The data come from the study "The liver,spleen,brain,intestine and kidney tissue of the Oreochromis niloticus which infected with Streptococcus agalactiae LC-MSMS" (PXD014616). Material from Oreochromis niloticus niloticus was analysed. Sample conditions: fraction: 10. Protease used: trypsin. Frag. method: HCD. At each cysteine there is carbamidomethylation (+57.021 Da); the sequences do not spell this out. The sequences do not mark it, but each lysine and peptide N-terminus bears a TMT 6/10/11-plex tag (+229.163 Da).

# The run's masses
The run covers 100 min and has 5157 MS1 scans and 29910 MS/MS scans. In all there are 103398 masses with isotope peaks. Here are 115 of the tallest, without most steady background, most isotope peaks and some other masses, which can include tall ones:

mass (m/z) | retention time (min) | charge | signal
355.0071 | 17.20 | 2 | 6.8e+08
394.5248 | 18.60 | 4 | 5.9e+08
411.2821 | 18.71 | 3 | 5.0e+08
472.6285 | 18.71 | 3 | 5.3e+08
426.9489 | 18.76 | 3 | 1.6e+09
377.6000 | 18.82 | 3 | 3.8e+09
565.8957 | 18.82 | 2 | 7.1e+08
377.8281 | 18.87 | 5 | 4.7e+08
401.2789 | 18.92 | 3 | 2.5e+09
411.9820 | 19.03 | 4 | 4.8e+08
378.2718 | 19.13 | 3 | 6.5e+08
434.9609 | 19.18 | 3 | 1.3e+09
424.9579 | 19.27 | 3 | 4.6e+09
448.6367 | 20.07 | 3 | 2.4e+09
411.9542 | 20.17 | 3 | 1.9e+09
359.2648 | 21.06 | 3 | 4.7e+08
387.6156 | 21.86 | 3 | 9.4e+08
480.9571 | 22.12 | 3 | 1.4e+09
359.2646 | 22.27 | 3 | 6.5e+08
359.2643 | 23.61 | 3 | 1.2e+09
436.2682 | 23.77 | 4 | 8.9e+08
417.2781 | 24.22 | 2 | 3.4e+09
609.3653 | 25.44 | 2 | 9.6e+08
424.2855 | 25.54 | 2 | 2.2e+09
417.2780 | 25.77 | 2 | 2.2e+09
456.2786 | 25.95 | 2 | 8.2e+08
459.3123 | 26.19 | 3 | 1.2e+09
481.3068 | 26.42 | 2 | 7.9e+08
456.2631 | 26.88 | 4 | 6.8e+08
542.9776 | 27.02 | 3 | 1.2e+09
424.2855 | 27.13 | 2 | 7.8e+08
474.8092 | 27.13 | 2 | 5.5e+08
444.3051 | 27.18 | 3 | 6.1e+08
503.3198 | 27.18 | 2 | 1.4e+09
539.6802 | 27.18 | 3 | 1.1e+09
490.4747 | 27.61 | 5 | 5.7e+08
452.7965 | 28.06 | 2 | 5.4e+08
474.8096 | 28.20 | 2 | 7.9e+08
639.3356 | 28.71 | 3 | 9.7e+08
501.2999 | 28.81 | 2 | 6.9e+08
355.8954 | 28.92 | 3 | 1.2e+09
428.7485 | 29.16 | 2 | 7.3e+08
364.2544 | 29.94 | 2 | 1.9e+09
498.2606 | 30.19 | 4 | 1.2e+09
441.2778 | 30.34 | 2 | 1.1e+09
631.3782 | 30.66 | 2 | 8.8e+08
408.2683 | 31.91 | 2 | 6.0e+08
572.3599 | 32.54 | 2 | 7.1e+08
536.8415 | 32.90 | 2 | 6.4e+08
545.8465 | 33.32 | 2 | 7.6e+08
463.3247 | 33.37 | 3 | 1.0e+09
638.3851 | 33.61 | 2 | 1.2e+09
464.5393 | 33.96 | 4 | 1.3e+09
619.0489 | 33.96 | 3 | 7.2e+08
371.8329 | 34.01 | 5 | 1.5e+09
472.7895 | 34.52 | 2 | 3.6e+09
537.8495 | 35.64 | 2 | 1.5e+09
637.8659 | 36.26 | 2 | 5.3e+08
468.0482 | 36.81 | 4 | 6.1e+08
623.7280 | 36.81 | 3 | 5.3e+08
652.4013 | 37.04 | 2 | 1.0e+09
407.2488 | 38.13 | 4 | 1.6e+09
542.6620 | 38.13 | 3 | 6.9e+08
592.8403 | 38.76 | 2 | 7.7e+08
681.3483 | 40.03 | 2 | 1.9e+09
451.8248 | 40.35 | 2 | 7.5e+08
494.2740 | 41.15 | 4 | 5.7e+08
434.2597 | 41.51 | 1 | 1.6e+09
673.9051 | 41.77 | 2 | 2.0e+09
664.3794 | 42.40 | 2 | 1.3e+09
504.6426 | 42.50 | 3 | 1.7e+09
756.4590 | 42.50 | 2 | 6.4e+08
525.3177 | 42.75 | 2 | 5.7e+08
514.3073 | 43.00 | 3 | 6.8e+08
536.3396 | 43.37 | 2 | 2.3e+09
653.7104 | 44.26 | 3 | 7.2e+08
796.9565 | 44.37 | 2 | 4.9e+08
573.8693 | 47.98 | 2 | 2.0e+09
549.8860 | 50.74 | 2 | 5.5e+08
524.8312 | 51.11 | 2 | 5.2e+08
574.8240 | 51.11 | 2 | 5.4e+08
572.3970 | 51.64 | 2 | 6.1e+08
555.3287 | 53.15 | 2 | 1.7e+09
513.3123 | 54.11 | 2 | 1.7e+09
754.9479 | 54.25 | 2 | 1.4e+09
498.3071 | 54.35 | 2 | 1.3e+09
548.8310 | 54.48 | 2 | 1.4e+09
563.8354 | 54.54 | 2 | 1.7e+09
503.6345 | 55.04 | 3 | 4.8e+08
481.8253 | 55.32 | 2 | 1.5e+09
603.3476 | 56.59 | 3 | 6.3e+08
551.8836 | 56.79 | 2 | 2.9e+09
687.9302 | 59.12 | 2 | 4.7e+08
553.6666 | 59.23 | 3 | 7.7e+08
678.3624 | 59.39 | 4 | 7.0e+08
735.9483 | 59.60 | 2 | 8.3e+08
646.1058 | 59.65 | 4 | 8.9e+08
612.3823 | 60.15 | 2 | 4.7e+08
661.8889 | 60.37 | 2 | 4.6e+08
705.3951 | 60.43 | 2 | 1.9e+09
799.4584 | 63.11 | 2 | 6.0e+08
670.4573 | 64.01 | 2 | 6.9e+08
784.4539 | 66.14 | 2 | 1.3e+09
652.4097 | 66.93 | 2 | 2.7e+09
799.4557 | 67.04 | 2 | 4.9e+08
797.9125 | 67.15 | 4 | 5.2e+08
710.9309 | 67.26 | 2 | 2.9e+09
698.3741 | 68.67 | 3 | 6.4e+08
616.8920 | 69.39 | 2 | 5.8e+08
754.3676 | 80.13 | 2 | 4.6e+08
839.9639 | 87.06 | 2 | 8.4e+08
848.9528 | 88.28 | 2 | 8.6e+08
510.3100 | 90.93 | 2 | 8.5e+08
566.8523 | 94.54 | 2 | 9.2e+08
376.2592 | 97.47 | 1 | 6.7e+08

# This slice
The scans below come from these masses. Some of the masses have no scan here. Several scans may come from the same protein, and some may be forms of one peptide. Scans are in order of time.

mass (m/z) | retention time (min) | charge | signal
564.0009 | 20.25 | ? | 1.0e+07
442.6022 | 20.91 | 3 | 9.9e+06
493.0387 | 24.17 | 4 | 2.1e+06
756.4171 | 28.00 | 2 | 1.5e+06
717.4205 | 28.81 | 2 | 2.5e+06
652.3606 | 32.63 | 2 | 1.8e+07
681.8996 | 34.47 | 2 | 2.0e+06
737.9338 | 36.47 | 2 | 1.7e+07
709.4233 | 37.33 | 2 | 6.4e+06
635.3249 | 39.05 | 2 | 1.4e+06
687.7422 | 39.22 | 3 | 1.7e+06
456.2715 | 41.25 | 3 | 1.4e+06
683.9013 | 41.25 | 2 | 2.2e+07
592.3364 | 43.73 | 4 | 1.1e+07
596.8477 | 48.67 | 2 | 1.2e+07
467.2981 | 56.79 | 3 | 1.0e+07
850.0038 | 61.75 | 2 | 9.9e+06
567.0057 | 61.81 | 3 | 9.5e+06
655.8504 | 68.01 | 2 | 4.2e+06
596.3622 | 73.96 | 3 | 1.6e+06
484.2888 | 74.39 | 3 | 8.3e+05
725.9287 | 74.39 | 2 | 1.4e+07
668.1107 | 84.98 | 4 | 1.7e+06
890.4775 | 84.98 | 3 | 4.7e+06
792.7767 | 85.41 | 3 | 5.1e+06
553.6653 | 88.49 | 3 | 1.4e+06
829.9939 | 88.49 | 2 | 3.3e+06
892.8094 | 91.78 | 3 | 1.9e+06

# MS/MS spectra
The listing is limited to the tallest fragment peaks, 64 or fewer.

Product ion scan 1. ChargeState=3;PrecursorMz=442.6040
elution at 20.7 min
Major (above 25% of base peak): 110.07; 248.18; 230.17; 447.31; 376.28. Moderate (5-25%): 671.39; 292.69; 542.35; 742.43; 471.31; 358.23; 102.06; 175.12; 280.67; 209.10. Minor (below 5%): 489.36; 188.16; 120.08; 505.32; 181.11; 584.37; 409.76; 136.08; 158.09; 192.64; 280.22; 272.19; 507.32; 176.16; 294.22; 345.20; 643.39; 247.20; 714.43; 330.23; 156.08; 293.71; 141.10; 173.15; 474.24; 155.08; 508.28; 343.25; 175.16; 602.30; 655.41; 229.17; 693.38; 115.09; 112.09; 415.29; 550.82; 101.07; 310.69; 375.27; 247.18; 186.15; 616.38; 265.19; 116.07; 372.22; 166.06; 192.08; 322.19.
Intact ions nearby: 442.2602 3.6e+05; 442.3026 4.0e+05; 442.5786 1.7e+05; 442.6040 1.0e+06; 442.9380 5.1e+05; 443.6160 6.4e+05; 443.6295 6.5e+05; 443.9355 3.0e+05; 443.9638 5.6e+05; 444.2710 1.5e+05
Peak assignments: y1 = 376.28 | y2 = 447.31 | y3 = 584.37 | y3²⁺ = 292.69 | y4 = 655.41 | b1 = 358.23 | b2 = 471.31 | b3 = 542.35 | b4 = 671.39 | b5 = 742.43 | a1 = 330.23 | a5 = 714.43 | int. AH-CO = 181.11 | int. AH = 209.10 | imm Q = 101.07 | imm E = 102.06 | imm H = 110.07 | intact tag = 230.17
Peptide call: QLAEAHAK
Chance of being right: 0.99
Could also be: none found

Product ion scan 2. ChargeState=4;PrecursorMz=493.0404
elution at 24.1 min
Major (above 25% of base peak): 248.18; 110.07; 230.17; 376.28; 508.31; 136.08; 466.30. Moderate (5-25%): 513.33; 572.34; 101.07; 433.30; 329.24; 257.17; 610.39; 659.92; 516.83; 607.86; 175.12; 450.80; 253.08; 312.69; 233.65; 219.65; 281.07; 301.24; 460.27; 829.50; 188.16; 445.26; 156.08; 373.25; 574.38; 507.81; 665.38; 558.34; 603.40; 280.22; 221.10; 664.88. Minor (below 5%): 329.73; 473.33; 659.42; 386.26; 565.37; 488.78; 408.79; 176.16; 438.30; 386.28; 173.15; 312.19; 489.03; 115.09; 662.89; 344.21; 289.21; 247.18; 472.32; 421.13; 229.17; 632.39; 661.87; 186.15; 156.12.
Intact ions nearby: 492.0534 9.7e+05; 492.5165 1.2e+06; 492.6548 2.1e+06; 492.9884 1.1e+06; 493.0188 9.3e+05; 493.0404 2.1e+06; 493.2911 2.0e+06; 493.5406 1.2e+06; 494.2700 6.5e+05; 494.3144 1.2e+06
Peak assignments: y1 = 376.28 | y2 = 513.33 | y2²⁺ = 257.17 | b2²⁺ = 329.73 | b3²⁺ = 386.28 | b4²⁺ = 450.80 | b5²⁺ = 508.31 | b6²⁺ = 572.34 | b7²⁺ = 607.86 | b8²⁺ = 664.88 | y3-NH3²⁺ = 312.69 | precursor-NH3⁴⁺ = 488.78 | imm Q = 101.07 | imm H = 110.07 | intact tag = 230.17 | precursor-NH3⁴⁺ isotope = 489.03 | b8²⁺ isotope = 665.38
Peptide call: KALEDQANQHK
Chance of being right: 0.98
Could also be: none found

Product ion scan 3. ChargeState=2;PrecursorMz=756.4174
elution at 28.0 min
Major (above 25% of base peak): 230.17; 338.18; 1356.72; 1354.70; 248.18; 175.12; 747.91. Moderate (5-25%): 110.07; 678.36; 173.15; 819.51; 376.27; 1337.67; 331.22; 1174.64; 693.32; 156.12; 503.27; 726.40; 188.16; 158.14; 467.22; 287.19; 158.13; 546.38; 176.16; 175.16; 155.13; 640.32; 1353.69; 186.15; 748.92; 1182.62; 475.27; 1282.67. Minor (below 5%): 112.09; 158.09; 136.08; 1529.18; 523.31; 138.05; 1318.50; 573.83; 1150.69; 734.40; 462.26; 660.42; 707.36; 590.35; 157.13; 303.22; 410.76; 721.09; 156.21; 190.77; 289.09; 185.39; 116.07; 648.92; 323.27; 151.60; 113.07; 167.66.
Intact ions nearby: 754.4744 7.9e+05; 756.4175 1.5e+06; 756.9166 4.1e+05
Peak assignments: y1 = 175.12 | y2 = 338.18 | y3 = 467.22 | y5 = 693.32 | b1 = 331.22 | b2 = 462.26 | b3 = 819.51 | b5²⁺ = 523.31 | b6 = 1174.64 | y1-NH3 = 158.09 | a1 = 303.22 | precursor-NH3²⁺ = 747.91 | imm R-NH3 = 112.09 | imm Y = 136.08 | intact tag = 230.17
Peptide call: TMKPEEYR
Chance of being right: 0.75
Could also be: none found

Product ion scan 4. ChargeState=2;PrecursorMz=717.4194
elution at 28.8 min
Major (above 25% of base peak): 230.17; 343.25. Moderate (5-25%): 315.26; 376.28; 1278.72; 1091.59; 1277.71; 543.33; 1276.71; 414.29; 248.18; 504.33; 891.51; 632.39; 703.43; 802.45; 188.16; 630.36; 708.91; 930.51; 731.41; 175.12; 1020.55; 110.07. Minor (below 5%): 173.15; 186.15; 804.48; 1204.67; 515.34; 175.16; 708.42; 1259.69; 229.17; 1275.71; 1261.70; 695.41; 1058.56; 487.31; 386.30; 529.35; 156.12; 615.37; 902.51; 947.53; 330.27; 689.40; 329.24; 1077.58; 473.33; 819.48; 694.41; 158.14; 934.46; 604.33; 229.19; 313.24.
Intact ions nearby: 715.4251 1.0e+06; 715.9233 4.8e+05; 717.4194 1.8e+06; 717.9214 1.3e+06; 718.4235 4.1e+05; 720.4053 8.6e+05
Peak assignments: y1 = 376.28 | y2 = 504.33 | y3 = 632.39 | y4 = 703.43 | y5 = 804.48 | y6 = 891.51 | y7 = 1020.55 | y8 = 1091.59 | b1 = 343.25 | b2 = 414.29 | b3 = 543.33 | b4 = 630.36 | b5 = 731.41 | b6 = 802.45 | b7 = 930.51 | b8 = 1058.56 | y2-NH3 = 487.31 | y3-NH3 = 615.37 | a1 = 315.26 | a2 = 386.30 | a3 = 515.34 | a7 = 902.51 | precursor-H2O²⁺ = 708.42 | precursor-NH3²⁺ = 708.91 | intact tag = 230.17
Peptide call: IAESTAQQK
Chance of being right: 0.99
Could also be: none found

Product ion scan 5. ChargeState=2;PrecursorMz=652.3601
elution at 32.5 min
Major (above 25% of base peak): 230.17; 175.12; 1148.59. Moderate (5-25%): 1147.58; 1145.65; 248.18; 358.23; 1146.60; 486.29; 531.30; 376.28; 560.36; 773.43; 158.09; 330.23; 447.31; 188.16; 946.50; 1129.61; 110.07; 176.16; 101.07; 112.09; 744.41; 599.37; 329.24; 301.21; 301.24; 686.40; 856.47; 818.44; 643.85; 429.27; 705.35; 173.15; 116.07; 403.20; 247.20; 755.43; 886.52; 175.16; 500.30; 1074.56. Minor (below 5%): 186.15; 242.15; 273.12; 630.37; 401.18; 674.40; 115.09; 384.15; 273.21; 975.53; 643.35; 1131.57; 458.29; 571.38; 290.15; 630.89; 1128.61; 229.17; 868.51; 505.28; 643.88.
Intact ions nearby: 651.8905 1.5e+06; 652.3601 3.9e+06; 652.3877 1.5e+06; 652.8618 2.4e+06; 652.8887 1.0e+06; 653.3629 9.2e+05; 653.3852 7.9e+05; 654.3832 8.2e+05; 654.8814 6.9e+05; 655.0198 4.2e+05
Peak assignments: y1 = 175.12 | y2 = 290.15 | y6 = 705.35 | y7 = 818.44 | y8 = 946.50 | b1 = 358.23 | b2 = 486.29 | b3 = 599.37 | b4 = 686.40 | b5 = 773.43 | b6 = 886.52 | b8 = 1129.61 | y1-NH3 = 158.09 | y2-NH3 = 273.12 | y3-NH3 = 401.18 | b5-H2O = 755.43 | b6-H2O = 868.51 | a1 = 330.23 | a2 = 458.29 | a3 = 571.38 | precursor-H2O²⁺ = 643.35 | precursor-NH3²⁺ = 643.85 | imm Q = 101.07 | imm R-NH3 = 112.09 | intact tag = 230.17
Peptide call: QQLSSLQDR
Chance of being right: 0.99
Could also be: none found

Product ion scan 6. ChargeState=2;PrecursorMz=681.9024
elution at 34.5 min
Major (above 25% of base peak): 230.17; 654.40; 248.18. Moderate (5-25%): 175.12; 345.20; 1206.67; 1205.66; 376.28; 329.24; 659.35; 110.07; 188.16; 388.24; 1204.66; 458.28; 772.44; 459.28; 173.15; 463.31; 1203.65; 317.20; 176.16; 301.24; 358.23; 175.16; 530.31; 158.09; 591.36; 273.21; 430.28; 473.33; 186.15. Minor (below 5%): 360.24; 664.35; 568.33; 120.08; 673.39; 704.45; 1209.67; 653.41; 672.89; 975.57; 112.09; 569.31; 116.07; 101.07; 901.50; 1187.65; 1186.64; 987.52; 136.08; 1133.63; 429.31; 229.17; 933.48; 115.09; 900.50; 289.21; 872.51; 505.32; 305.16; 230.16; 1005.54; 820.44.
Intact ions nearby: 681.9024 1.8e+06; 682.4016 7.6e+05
Peak assignments: y1 = 376.28 | y2 = 463.31 | y3 = 591.36 | y4 = 704.45 | y7 = 975.57 | b1 = 317.20 | b2 = 388.24 | b3 = 459.28 | b4 = 530.31 | b5 = 659.35 | b6 = 772.44 | b7 = 900.50 | b8 = 987.52 | a1 = 289.21 | a2 = 360.24 | precursor-H2O²⁺ = 672.89 | precursor-NH3²⁺ = 673.39 | imm Q = 101.07 | intact tag = 230.17
Peptide call: SAAAELQSK
Chance of being right: 0.99
Could also be: none found

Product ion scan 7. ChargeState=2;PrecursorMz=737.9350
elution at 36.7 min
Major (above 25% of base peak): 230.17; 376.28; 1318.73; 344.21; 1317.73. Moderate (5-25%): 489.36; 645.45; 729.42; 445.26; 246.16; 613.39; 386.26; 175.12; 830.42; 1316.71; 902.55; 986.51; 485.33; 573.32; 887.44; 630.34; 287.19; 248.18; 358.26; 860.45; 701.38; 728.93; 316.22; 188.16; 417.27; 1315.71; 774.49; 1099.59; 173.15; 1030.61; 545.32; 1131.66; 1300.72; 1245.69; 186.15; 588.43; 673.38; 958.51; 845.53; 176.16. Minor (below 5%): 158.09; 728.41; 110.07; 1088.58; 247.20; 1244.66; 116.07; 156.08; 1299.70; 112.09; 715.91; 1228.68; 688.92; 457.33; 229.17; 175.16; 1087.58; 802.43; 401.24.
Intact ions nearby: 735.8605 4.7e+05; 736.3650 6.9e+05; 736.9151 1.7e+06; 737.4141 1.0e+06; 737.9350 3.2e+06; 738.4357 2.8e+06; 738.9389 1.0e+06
Peak assignments: y1 = 376.28 | y2 = 489.36 | y3 = 588.43 | y4 = 645.45 | y5 = 774.49 | y6 = 845.53 | y7 = 902.55 | y8 = 1030.61 | y9 = 1131.66 | b1 = 344.21 | b2 = 445.26 | b3 = 573.32 | b4 = 630.34 | b5 = 701.38 | b6 = 830.42 | b7 = 887.44 | b8 = 986.51 | b9 = 1099.59 | y1-H2O = 358.26 | a1 = 316.22 | a2 = 417.27 | a3 = 545.32 | a5 = 673.38 | a6 = 802.43 | a8 = 958.51 | precursor-H2O²⁺ = 728.93 | precursor-NH3²⁺ = 729.42 | intact tag = 230.17
Peptide call: NTQGAEGVLK
Chance of being right: 0.99
Could also be: none found

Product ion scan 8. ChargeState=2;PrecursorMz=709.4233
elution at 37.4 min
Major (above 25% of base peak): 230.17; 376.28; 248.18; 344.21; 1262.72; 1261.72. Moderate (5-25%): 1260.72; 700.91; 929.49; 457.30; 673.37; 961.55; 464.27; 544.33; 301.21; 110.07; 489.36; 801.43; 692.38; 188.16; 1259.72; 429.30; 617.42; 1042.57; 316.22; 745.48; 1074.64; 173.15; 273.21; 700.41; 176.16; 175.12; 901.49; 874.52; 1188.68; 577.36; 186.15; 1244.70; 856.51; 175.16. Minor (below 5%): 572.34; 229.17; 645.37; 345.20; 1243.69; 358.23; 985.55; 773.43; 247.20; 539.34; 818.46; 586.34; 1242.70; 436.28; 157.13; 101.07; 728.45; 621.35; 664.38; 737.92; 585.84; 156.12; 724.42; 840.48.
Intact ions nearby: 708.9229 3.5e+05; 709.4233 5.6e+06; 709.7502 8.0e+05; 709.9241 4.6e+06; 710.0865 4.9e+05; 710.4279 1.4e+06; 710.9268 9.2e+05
Peak assignments: y1 = 376.28 | y2 = 489.36 | y3 = 617.42 | y4 = 745.48 | y5 = 874.52 | y6 = 961.55 | y7 = 1074.64 | b1 = 344.21 | b2 = 457.30 | b3 = 544.33 | b4 = 673.37 | b5 = 801.43 | b6 = 929.49 | b7 = 1042.57 | y4-NH3 = 728.45 | y5-H2O = 856.51 | a1 = 316.22 | a2 = 429.30 | a4 = 645.37 | a5 = 773.43 | a6 = 901.49 | precursor-H2O²⁺ = 700.41 | precursor-NH3²⁺ = 700.91 | imm Q = 101.07 | intact tag = 230.17
Peptide call: NLSEQQIK
Chance of being right: 0.99
Could also be: none found

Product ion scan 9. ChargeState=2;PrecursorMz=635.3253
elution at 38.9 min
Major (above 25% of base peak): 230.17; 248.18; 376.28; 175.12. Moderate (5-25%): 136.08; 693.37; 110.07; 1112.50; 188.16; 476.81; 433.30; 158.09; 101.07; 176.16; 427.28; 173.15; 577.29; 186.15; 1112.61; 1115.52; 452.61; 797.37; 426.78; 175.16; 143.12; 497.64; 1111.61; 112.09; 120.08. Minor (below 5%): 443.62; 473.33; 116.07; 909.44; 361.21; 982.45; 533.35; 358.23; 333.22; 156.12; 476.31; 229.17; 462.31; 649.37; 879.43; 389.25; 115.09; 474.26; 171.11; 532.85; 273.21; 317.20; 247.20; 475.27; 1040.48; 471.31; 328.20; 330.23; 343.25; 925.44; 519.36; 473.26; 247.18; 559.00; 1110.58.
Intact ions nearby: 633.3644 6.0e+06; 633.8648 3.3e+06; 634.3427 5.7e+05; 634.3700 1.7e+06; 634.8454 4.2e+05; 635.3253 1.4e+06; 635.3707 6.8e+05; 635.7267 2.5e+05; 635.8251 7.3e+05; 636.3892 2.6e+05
Peak assignments: y1 = 175.12 | y6 = 693.37 | y8 = 909.44 | b1 = 361.21 | b3 = 577.29 | b5 = 797.37 | b6 = 925.44 | b7 = 982.45 | y1-NH3 = 158.09 | y3-NH3 = 328.20 | a1 = 333.22 | imm Q = 101.07 | imm R-NH3 = 112.09 | imm Y = 136.08 | intact tag = 230.17
Peptide call: MTDGYQGIR
Chance of being right: 0.99
Could also be: none found

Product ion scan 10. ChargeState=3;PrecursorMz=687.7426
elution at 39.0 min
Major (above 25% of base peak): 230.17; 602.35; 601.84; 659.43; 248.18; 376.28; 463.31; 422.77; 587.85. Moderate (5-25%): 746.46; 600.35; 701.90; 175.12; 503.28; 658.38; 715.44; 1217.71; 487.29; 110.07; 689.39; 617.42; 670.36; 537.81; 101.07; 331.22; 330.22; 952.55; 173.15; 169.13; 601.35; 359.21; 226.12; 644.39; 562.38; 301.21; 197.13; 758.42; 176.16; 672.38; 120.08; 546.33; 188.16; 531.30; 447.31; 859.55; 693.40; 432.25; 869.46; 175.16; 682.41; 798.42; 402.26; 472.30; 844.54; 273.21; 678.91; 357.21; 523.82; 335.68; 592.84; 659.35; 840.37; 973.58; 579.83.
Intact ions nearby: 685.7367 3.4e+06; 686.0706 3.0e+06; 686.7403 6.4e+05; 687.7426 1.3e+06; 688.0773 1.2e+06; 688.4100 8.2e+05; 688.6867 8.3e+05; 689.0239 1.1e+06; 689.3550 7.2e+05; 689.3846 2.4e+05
Peak assignments: y1 = 376.28 | y2 = 463.31 | y3 = 562.38 | y4 = 659.43 | y4²⁺ = 330.22 | y5 = 746.46 | y6 = 859.55 | b1 = 301.21 | b4 = 844.54 | b4²⁺ = 422.77 | b5 = 973.58 | b5²⁺ = 487.29 | b6²⁺ = 537.81 | b7²⁺ = 601.84 | b8²⁺ = 658.38 | b9²⁺ = 701.90 | b7-H2O²⁺ = 592.84 | b9-NH3²⁺ = 693.40 | a1 = 273.21 | int. PV-CO = 169.13 | int. PV = 197.13 | imm Q = 101.07 | intact tag = 230.17 | b7²⁺ isotope = 602.35
Peptide call: AKADETQLSPVSK
Chance of being right: 0.99
Could also be: none found

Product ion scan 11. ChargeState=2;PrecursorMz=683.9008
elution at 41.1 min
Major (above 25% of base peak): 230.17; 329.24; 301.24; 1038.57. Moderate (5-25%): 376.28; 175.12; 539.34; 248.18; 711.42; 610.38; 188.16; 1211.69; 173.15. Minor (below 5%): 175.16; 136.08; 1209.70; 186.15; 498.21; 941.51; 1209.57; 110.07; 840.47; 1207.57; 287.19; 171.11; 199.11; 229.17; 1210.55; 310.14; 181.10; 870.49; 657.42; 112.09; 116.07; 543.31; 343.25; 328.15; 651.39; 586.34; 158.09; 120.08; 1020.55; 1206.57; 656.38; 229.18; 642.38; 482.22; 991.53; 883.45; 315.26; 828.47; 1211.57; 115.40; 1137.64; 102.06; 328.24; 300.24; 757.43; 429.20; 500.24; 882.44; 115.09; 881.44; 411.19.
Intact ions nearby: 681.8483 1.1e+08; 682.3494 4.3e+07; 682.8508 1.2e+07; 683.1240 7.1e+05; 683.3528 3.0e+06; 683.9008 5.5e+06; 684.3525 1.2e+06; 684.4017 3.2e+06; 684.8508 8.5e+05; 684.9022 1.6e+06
Peak assignments: y1 = 376.28 | y2 = 539.34 | y3 = 610.38 | y4 = 711.42 | y5 = 840.47 | y6 = 941.51 | y7 = 1038.57 | b1 = 329.24 | b4 = 656.38 | b5 = 757.43 | b6 = 828.47 | b7 = 991.53 | y7-H2O = 1020.55 | a1 = 301.24 | int. PT-CO = 171.11 | int. PT-H2O = 181.10 | int. PT = 199.11 | int. PTE-H2O = 310.14 | int. PTE = 328.15 | int. PTET = 429.20 | int. PTETA = 500.24 | imm E = 102.06 | imm Y = 136.08 | intact tag = 230.17
Peptide call: VPTETAYK
Chance of being right: 0.99
Could also be: none found

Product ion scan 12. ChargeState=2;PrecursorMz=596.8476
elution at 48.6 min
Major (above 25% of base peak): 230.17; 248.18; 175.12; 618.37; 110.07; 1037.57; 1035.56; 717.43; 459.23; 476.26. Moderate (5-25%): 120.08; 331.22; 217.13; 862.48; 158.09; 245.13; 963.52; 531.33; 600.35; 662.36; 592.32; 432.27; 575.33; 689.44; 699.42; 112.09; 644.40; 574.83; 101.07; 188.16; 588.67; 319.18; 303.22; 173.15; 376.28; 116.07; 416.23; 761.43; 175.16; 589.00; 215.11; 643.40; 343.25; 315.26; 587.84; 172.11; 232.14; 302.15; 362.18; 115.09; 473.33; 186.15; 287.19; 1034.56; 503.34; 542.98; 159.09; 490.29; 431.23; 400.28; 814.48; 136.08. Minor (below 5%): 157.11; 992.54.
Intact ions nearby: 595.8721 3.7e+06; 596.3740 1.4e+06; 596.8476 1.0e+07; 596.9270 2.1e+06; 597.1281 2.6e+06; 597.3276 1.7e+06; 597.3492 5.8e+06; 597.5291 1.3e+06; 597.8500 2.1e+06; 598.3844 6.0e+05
Peak assignments: y1 = 175.12 | y2 = 232.14 | y4 = 476.26 | y5 = 575.33 | y6 = 662.36 | y7 = 761.43 | y8 = 862.48 | b1 = 331.22 | b2 = 432.27 | b3 = 531.33 | b4 = 618.37 | b5 = 717.43 | b6 = 814.48 | y1-H2O = 157.11 | y1-NH3 = 158.09 | y2-NH3 = 215.11 | y3-NH3 = 362.18 | y4-NH3 = 459.23 | b4-H2O = 600.35 | b5-H2O = 699.42 | a1 = 303.22 | a3 = 503.34 | a5 = 689.44 | precursor-H2O²⁺ = 587.84 | int. PF-CO = 217.13 | int. PF = 245.13 | int. PFG = 302.15 | int. SVPF = 431.23 | imm R-NH3 = 112.09 | imm F = 120.08 | intact tag = 230.17
Peptide call: TTVSVPFGR
Chance of being right: 0.99
Could also be: none found

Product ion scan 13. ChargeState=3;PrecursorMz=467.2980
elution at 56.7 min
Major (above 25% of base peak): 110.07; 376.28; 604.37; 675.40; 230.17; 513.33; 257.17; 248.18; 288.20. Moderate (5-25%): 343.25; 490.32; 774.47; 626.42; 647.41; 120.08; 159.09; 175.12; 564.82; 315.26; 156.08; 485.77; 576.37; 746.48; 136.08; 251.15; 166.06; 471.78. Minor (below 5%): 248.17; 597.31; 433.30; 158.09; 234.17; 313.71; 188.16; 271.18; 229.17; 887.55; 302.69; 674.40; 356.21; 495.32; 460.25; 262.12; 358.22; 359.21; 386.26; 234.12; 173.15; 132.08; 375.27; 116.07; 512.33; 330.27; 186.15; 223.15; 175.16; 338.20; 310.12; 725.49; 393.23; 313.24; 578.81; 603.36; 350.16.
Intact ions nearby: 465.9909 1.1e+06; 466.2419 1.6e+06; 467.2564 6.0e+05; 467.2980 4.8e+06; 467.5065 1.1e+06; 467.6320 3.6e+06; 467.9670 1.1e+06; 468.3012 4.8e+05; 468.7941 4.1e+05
Peak assignments: y1 = 376.28 | y2 = 513.33 | y2²⁺ = 257.17 | y3 = 626.42 | y3²⁺ = 313.71 | y4 = 725.49 | b1 = 343.25 | b2 = 490.32 | b3 = 604.37 | b4 = 675.40 | b5 = 774.47 | b6 = 887.55 | y2-H2O = 495.32 | a1 = 315.26 | a3 = 576.37 | a4 = 647.41 | a5 = 746.48 | int. IH-CO = 223.15 | int. FN-CO = 234.12 | int. IH = 251.15 | int. FN = 262.12 | imm H = 110.07 | imm F = 120.08 | intact tag = 230.17
Peptide call: LFNAVIHK
Chance of being right: 0.99
Could also be: none found

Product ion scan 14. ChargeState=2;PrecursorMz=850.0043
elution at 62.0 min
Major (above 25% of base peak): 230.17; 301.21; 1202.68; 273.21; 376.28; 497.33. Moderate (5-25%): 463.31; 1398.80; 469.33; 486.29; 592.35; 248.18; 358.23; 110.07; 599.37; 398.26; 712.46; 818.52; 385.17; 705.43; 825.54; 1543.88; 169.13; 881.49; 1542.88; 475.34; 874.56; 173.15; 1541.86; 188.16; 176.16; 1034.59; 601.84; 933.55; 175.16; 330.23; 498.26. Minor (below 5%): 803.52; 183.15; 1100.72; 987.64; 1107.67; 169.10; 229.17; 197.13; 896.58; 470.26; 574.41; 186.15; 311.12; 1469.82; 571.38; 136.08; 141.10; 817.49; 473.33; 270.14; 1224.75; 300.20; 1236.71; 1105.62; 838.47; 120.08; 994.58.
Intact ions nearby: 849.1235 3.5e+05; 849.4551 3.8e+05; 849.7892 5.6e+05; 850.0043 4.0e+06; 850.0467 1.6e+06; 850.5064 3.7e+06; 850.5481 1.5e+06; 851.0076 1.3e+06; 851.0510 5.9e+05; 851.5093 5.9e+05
Peak assignments: y1 = 376.28 | y2 = 463.31 | y3 = 592.35 | y4 = 705.43 | y5 = 818.52 | y6 = 933.55 | y7 = 1034.59 | y8 = 1105.62 | y9 = 1202.68 | y9²⁺ = 601.84 | y11 = 1398.80 | b1 = 301.21 | b2 = 398.26 | b3 = 497.33 | b7 = 881.49 | b8 = 994.58 | b9 = 1107.67 | b10 = 1236.71 | a1 = 273.21 | a3 = 469.33 | int. PA-CO = 141.10 | int. PA = 169.10 | int. PV-CO = 169.13 | int. PV = 197.13 | int. PAT = 270.14 | int. PATD = 385.17 | int. PATDL = 498.26 | intact tag = 230.17
Peptide call: APVPATDLLESK
Chance of being right: 0.99
Could also be: none found
Likely interfering peptide: QQILLATQVVK, charge 2, m/z 850.05; its peaks: y2 = 475.34 | b2 = 486.29 | y3 = 574.41 | b3 = 599.37 | b4 = 712.46 | y5 = 803.52 | b5 = 825.54 | y6 = 874.56 | b6 = 896.58 | y7 = 987.64 | y8 = 1100.72 | b9 = 1224.75

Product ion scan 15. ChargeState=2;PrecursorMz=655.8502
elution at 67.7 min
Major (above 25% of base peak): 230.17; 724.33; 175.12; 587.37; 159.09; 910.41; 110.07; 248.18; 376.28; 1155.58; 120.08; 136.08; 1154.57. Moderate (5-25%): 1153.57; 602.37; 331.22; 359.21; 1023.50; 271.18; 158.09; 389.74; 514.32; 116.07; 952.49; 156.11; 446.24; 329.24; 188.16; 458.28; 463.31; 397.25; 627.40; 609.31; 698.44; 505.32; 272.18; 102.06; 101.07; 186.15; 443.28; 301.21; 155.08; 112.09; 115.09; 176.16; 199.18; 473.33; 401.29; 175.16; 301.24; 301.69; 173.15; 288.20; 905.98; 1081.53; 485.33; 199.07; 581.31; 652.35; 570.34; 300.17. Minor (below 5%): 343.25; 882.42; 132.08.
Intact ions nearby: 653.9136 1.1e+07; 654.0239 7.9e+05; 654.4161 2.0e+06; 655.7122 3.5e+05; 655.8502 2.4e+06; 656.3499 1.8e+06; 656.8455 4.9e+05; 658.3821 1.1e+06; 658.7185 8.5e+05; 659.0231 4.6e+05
Peak assignments: y1 = 175.12 | y2 = 288.20 | y3 = 401.29 | y4 = 587.37 | y7 = 952.49 | b1 = 359.21 | b2 = 446.24 | b3 = 609.31 | b4 = 724.33 | b5 = 910.41 | b6 = 1023.50 | y1-NH3 = 158.09 | y2-NH3 = 271.18 | y4-NH3 = 570.34 | a1 = 331.22 | a3 = 581.31 | a5 = 882.42 | int. WL-CO = 272.18 | int. WL = 300.17 | imm E = 102.06 | imm R-NH3 = 112.09 | imm Y = 136.08 | imm W = 159.09 | intact tag = 230.17
Peptide call: ESYDWLIR
Chance of being right: 0.99
Could also be: none found

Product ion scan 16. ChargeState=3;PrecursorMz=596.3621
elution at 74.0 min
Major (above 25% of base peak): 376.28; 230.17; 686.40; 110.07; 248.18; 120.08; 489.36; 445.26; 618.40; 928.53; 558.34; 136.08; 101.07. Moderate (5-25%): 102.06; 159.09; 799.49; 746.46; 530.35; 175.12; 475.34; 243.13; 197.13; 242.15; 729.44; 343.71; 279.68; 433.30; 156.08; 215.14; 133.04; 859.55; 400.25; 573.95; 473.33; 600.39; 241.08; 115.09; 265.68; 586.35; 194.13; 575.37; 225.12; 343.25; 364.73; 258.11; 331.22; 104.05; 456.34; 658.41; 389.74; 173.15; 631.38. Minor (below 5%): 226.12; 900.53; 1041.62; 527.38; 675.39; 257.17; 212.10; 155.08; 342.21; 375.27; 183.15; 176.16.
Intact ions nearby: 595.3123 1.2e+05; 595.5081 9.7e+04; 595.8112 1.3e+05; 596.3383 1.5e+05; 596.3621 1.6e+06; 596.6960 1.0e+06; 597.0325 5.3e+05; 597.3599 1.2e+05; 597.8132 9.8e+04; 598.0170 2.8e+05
Peak assignments: y1 = 376.28 | y2 = 489.36 | y3 = 618.40 | y4 = 746.46 | y5 = 859.55 | b1 = 331.22 | b2 = 445.26 | b3 = 558.34 | b4 = 686.40 | b5 = 799.49 | b6 = 928.53 | b7 = 1041.62 | y3-H2O = 600.39 | y4-NH3 = 729.44 | y4-H2O²⁺ = 364.73 | a3 = 530.35 | a4 = 658.41 | a6 = 900.53 | int. LE-CO = 215.14 | int. LE-H2O = 225.12 | int. IQ = 242.15 | int. LE = 243.13 | int. QE = 258.11 | imm Q = 101.07 | imm E = 102.06 | intact tag = 230.17
Peptide call: TNIQLELQELK
Chance of being right: 0.99
Could also be: none found

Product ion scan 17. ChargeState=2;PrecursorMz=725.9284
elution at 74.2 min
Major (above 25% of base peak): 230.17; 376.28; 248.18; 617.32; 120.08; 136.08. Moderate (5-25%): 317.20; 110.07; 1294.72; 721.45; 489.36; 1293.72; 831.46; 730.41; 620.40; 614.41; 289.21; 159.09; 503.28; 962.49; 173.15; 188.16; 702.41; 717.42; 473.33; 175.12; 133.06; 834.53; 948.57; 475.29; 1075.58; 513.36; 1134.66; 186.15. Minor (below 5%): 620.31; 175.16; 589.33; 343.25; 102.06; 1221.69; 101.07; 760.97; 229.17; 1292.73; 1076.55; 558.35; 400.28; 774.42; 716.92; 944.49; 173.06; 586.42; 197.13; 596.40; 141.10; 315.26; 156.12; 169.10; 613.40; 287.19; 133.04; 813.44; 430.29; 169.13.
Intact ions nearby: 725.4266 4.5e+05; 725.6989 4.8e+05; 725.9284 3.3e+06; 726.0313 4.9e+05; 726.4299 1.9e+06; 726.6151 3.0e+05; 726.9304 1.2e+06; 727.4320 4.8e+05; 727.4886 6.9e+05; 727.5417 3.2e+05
Peak assignments: y1 = 376.28 | y2 = 489.36 | y3 = 620.40 | y4 = 721.45 | y5 = 834.53 | y6 = 948.57 | y7 = 1134.66 | b1 = 317.20 | b2 = 503.28 | b3 = 617.32 | b4 = 730.41 | b5 = 831.46 | b6 = 962.49 | b7 = 1075.58 | b5-H2O = 813.44 | b6-H2O = 944.49 | a1 = 289.21 | a2 = 475.29 | a3 = 589.33 | a4 = 702.41 | precursor-H2O²⁺ = 716.92 | precursor-NH3²⁺ = 717.42 | imm W = 159.09 | intact tag = 230.17
Peptide call: SWNITMLK
Chance of being right: 0.99
Could also be: none found

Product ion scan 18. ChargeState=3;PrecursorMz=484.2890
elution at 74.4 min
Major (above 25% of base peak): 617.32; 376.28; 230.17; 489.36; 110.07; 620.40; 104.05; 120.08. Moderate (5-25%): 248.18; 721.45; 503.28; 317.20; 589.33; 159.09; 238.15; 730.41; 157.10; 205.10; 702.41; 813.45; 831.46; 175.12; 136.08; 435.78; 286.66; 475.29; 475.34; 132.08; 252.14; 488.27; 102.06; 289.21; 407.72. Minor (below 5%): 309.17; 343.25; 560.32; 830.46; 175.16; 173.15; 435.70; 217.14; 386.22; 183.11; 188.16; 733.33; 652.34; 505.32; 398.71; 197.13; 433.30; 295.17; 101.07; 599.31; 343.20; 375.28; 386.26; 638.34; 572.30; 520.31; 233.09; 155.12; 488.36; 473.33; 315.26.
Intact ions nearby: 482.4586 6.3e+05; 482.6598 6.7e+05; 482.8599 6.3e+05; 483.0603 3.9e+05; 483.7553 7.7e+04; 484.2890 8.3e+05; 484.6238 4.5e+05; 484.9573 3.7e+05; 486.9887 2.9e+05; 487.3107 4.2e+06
The same neutral mass as scan 17, at another charge and at about the same time. Recurring here: that scan's b2, b3, b4, b5, y1, y2, y3 and y4.
Peak assignments: y1 = 376.28 | y2 = 489.36 | y3 = 620.40 | y4 = 721.45 | b1 = 317.20 | b2 = 503.28 | b3 = 617.32 | b4 = 730.41 | b5 = 831.46 | b3-H2O = 599.31 | b5-H2O = 813.45 | a1 = 289.21 | a2 = 475.29 | a3 = 589.33 | a4 = 702.41 | int. TM-CO = 205.10 | int. TM = 233.09 | imm M = 104.05 | imm W = 159.09 | intact tag = 230.17
Peptide call: SWNITMLK
Chance of being right: 0.99
Could also be: none found

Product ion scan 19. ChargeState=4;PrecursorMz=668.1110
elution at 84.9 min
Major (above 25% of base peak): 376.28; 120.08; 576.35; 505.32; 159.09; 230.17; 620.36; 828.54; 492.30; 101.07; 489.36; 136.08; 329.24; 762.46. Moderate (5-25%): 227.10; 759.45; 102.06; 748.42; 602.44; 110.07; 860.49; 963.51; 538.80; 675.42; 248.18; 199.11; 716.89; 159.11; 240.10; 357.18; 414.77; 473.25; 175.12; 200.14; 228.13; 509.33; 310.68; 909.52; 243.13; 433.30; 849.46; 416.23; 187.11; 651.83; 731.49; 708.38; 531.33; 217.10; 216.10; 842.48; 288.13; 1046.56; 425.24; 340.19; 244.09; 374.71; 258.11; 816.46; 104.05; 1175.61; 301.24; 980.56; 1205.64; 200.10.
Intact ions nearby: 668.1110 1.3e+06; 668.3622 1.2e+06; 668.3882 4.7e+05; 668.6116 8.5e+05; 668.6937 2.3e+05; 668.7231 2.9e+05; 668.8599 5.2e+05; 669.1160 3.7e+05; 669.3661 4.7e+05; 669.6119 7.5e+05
Peak assignments: y1 = 376.28 | y2 = 505.32 | y3 = 576.35 | y4 = 675.42 | y5 = 762.46 | y6 = 909.52 | y7 = 980.56 | b1 = 329.24 | b2 = 492.30 | b3 = 620.36 | b4 = 748.42 | b5 = 849.46 | b6 = 963.51 | b8 = 1205.64 | a1 = 301.24 | int. SV-CO = 159.11 | int. SV = 187.11 | int. QA = 200.10 | int. NL-CO = 200.14 | int. TN = 216.10 | int. NL = 228.13 | int. EQ-H2O = 240.10 | int. LE = 243.13 | int. EN = 244.09 | int. EQ = 258.11 | int. NLE = 357.18 | imm Q = 101.07 | imm E = 102.06 | imm F = 120.08 | imm Y = 136.08 | intact tag = 230.17
Peptide call: VYQQTNLENLEQAFSVAEK
Chance of being right: 0.99
Could also be: none found

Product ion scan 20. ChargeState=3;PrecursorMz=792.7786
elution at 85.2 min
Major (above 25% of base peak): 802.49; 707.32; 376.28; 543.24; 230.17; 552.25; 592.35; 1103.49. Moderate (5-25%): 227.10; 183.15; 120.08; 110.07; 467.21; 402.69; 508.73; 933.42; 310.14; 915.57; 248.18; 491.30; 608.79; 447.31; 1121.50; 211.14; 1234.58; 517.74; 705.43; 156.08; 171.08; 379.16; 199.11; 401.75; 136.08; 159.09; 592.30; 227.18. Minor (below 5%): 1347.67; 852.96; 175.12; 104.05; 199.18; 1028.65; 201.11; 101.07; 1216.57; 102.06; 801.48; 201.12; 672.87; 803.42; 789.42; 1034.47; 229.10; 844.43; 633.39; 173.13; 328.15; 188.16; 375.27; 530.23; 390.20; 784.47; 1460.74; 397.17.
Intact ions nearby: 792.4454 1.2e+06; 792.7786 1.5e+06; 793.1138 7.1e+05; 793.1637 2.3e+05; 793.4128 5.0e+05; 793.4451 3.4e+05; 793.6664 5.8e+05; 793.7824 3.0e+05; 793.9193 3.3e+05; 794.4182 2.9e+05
Peak assignments: y1 = 376.28 | y2 = 491.30 | y3 = 592.35 | y4 = 705.43 | y5 = 802.49 | y5²⁺ = 401.75 | y6 = 915.57 | y7 = 1028.65 | b1 = 390.20 | b3 = 592.30 | b4 = 707.32 | b6 = 933.42 | b7 = 1034.47 | b8 = 1121.50 | b9 = 1234.58 | b10 = 1347.67 | b11 = 1460.74 | y5-H2O = 784.47 | b8-H2O = 1103.49 | b9-H2O = 1216.57 | int. SL-CO = 173.13 | int. LP-CO = 183.15 | int. PE-CO = 199.11 | int. LL-CO = 199.18 | int. SL = 201.12 | int. LP = 211.14 | int. PE = 227.10 | int. LL = 227.18 | int. PET-H2O = 310.14 | int. PET = 328.15 | imm E = 102.06 | intact tag = 230.17
Peptide call: CTTDPETSLLLLPITDK as its M+1 isotope
Chance of being right: 0.99
Could also be: none found

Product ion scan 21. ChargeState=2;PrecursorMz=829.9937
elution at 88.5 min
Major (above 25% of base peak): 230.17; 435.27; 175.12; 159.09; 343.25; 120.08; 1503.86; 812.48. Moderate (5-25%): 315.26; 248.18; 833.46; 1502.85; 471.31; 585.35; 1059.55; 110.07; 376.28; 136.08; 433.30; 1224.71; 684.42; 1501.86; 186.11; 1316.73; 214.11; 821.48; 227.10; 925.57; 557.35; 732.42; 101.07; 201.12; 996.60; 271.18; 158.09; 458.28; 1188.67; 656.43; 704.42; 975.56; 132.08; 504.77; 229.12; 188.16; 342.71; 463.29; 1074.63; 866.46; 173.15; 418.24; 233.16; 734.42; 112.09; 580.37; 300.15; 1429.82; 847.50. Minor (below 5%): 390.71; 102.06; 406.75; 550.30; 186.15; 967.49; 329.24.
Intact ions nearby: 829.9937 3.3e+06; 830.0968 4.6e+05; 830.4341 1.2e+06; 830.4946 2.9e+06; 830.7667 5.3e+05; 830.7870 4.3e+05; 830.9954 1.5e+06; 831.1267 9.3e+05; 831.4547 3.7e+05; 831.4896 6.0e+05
Peak assignments: y1 = 175.12 | y3 = 435.27 | y4 = 550.30 | y6 = 734.42 | y7 = 847.50 | y8 = 975.56 | y9 = 1074.63 | y10 = 1188.67 | y11 = 1316.73 | b1 = 343.25 | b2 = 471.31 | b3 = 585.35 | b4 = 684.42 | b5 = 812.48 | b6 = 925.57 | b7 = 996.60 | b9 = 1224.71 | y1-NH3 = 158.09 | y2-NH3 = 271.18 | y3-NH3 = 418.24 | a1 = 315.26 | a4 = 656.43 | precursor-NH3²⁺ = 821.48 | int. LD-CO = 201.12 | int. LD = 229.12 | int. ALD = 300.15 | imm Q = 101.07 | imm R-NH3 = 112.09 | imm F = 120.08 | intact tag = 230.17
Peptide call: LQNVQIALDFLR
Chance of being right: 0.99
Could also be: none found

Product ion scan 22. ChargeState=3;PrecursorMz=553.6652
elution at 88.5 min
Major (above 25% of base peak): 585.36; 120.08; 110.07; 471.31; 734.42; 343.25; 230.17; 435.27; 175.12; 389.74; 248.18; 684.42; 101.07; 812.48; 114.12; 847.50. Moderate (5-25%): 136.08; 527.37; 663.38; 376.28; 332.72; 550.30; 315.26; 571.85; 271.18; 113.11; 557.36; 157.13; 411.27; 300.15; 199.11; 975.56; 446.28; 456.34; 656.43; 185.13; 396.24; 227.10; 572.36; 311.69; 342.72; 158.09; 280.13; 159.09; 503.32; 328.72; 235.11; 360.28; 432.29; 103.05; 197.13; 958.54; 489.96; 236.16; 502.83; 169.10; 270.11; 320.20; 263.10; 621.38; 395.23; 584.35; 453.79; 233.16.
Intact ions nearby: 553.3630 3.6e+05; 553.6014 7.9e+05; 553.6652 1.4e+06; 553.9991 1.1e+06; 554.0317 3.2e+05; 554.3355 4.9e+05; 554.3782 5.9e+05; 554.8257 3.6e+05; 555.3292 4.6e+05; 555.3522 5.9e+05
Same neutral mass as scan 21, at another charge and at about the same time. The peaks in common include scan 21's b4, b5, y1, y3, y4, y6, y7 and y8.
Peak assignments: y1 = 175.12 | y3 = 435.27 | y4 = 550.30 | y5 = 663.38 | y6 = 734.42 | y7 = 847.50 | y8 = 975.56 | b1 = 343.25 | b2 = 471.31 | b3 = 585.36 | b4 = 684.42 | b5 = 812.48 | y1-NH3 = 158.09 | y2-NH3 = 271.18 | y8-NH3 = 958.54 | a1 = 315.26 | a3 = 557.36 | a4 = 656.43 | int. IA-CO = 157.13 | int. IA = 185.13 | int. DF-CO = 235.11 | int. DF = 263.10 | int. ALD = 300.15 | imm Q = 101.07 | imm F = 120.08 | intact tag = 230.17
Peptide call: LQNVQIALDFLR
Chance of being right: 0.99
Could also be: none found

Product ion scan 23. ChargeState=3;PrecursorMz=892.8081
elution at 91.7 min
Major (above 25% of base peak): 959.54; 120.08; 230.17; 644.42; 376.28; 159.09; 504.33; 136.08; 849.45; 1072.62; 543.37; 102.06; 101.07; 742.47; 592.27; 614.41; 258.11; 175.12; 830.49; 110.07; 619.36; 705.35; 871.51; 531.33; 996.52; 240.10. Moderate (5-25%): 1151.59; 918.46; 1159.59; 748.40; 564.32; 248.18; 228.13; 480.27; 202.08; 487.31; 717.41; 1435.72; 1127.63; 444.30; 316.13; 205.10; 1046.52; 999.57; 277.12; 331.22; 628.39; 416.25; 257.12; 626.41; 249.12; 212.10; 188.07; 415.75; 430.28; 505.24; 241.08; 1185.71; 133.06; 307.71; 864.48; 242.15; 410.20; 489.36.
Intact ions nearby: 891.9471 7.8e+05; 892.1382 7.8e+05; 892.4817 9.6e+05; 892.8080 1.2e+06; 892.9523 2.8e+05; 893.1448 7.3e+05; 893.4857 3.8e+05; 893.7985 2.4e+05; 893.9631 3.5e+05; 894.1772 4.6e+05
Peak assignments: y1 = 376.28 | y2 = 504.33 | y3 = 619.36 | y4 = 748.40 | y5 = 849.45 | y6 = 996.52 | y7 = 1159.59 | b1 = 331.22 | b2 = 430.28 | b3 = 531.33 | b4 = 644.42 | b5 = 830.49 | b6 = 959.54 | b7 = 1072.62 | b8 = 1185.71 | y2-NH3 = 487.31 | b4-H2O = 626.41 | int. NS = 202.08 | int. IN = 228.13 | int. FT = 249.12 | int. WE = 316.13 | imm Q = 101.07 | imm E = 102.06 | imm F = 120.08 | imm Y = 136.08 | imm W = 159.09 | intact tag = 230.17
Peptide call: TVTIWEIINSEYFTEDQK as its M+2 isotope
Chance of being right: 0.98
Could also be: none found

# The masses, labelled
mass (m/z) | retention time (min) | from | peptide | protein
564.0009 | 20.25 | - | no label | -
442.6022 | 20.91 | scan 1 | QLAEAHAK | plecb
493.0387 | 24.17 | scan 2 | KALEDQANQHK | plecb
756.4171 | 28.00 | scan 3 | TMKPEEYR (uncertain) | plecb, if the peptide is right
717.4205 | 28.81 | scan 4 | IAESTAQQK | plecb
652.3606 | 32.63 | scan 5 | QQLSSLQDR | plecb
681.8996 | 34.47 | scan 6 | SAAAELQSK | plecb
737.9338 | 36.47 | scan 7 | NTQGAEGVLK | plecb
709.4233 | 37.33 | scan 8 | NLSEQQIK | plecb
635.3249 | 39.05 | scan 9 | MTDGYQGIR | plecb
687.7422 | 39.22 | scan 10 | AKADETQLSPVSK | plecb
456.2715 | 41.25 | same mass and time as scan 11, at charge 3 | VPTETAYK | plecb
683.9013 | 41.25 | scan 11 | VPTETAYK | plecb
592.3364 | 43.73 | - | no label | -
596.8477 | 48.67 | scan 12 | TTVSVPFGR | plecb
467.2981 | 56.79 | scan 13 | LFNAVIHK | plecb
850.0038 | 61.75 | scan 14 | APVPATDLLESK | plecb
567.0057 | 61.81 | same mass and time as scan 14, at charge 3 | APVPATDLLESK | plecb
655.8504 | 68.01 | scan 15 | ESYDWLIR | plecb
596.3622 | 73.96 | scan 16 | TNIQLELQELK | plecb
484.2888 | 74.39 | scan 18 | SWNITMLK | plecb
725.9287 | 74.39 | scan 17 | SWNITMLK | plecb
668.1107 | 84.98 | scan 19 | VYQQTNLENLEQAFSVAEK | plecb
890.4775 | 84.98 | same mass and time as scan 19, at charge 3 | VYQQTNLENLEQAFSVAEK | plecb
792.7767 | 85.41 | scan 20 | CTTDPETSLLLLPITDK as its M+1 isotope | plecb
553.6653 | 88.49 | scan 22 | LQNVQIALDFLR | plecb
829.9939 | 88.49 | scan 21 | LQNVQIALDFLR | plecb
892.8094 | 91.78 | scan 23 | TVTIWEIINSEYFTEDQK as its M+2 isotope | plecb

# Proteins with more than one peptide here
- Scans 1, 2, 4, 5, 6, 7, 8, 9, 10, 11, 12, 13, 14, 15, 16, 17, 18, 19, 20, 21, 22 and 23: 20 peptides of Plectin b (plecb, A0A669E617). These scans cover residues 1125-1136, 1196-1204, 1217-1224, 1235-1253, 1600-1612, 1933-1940, 2122-2131, 2204-2212, 2239-2246, 2399-2406, 2441-2459, 2598-2606, 2725-2733, 2903-2913, 3848-3855, 3895-3911, 3931-3939, 3944-3961 and 4002-4013 of its 5552 residues. Scan 3 may belong here too.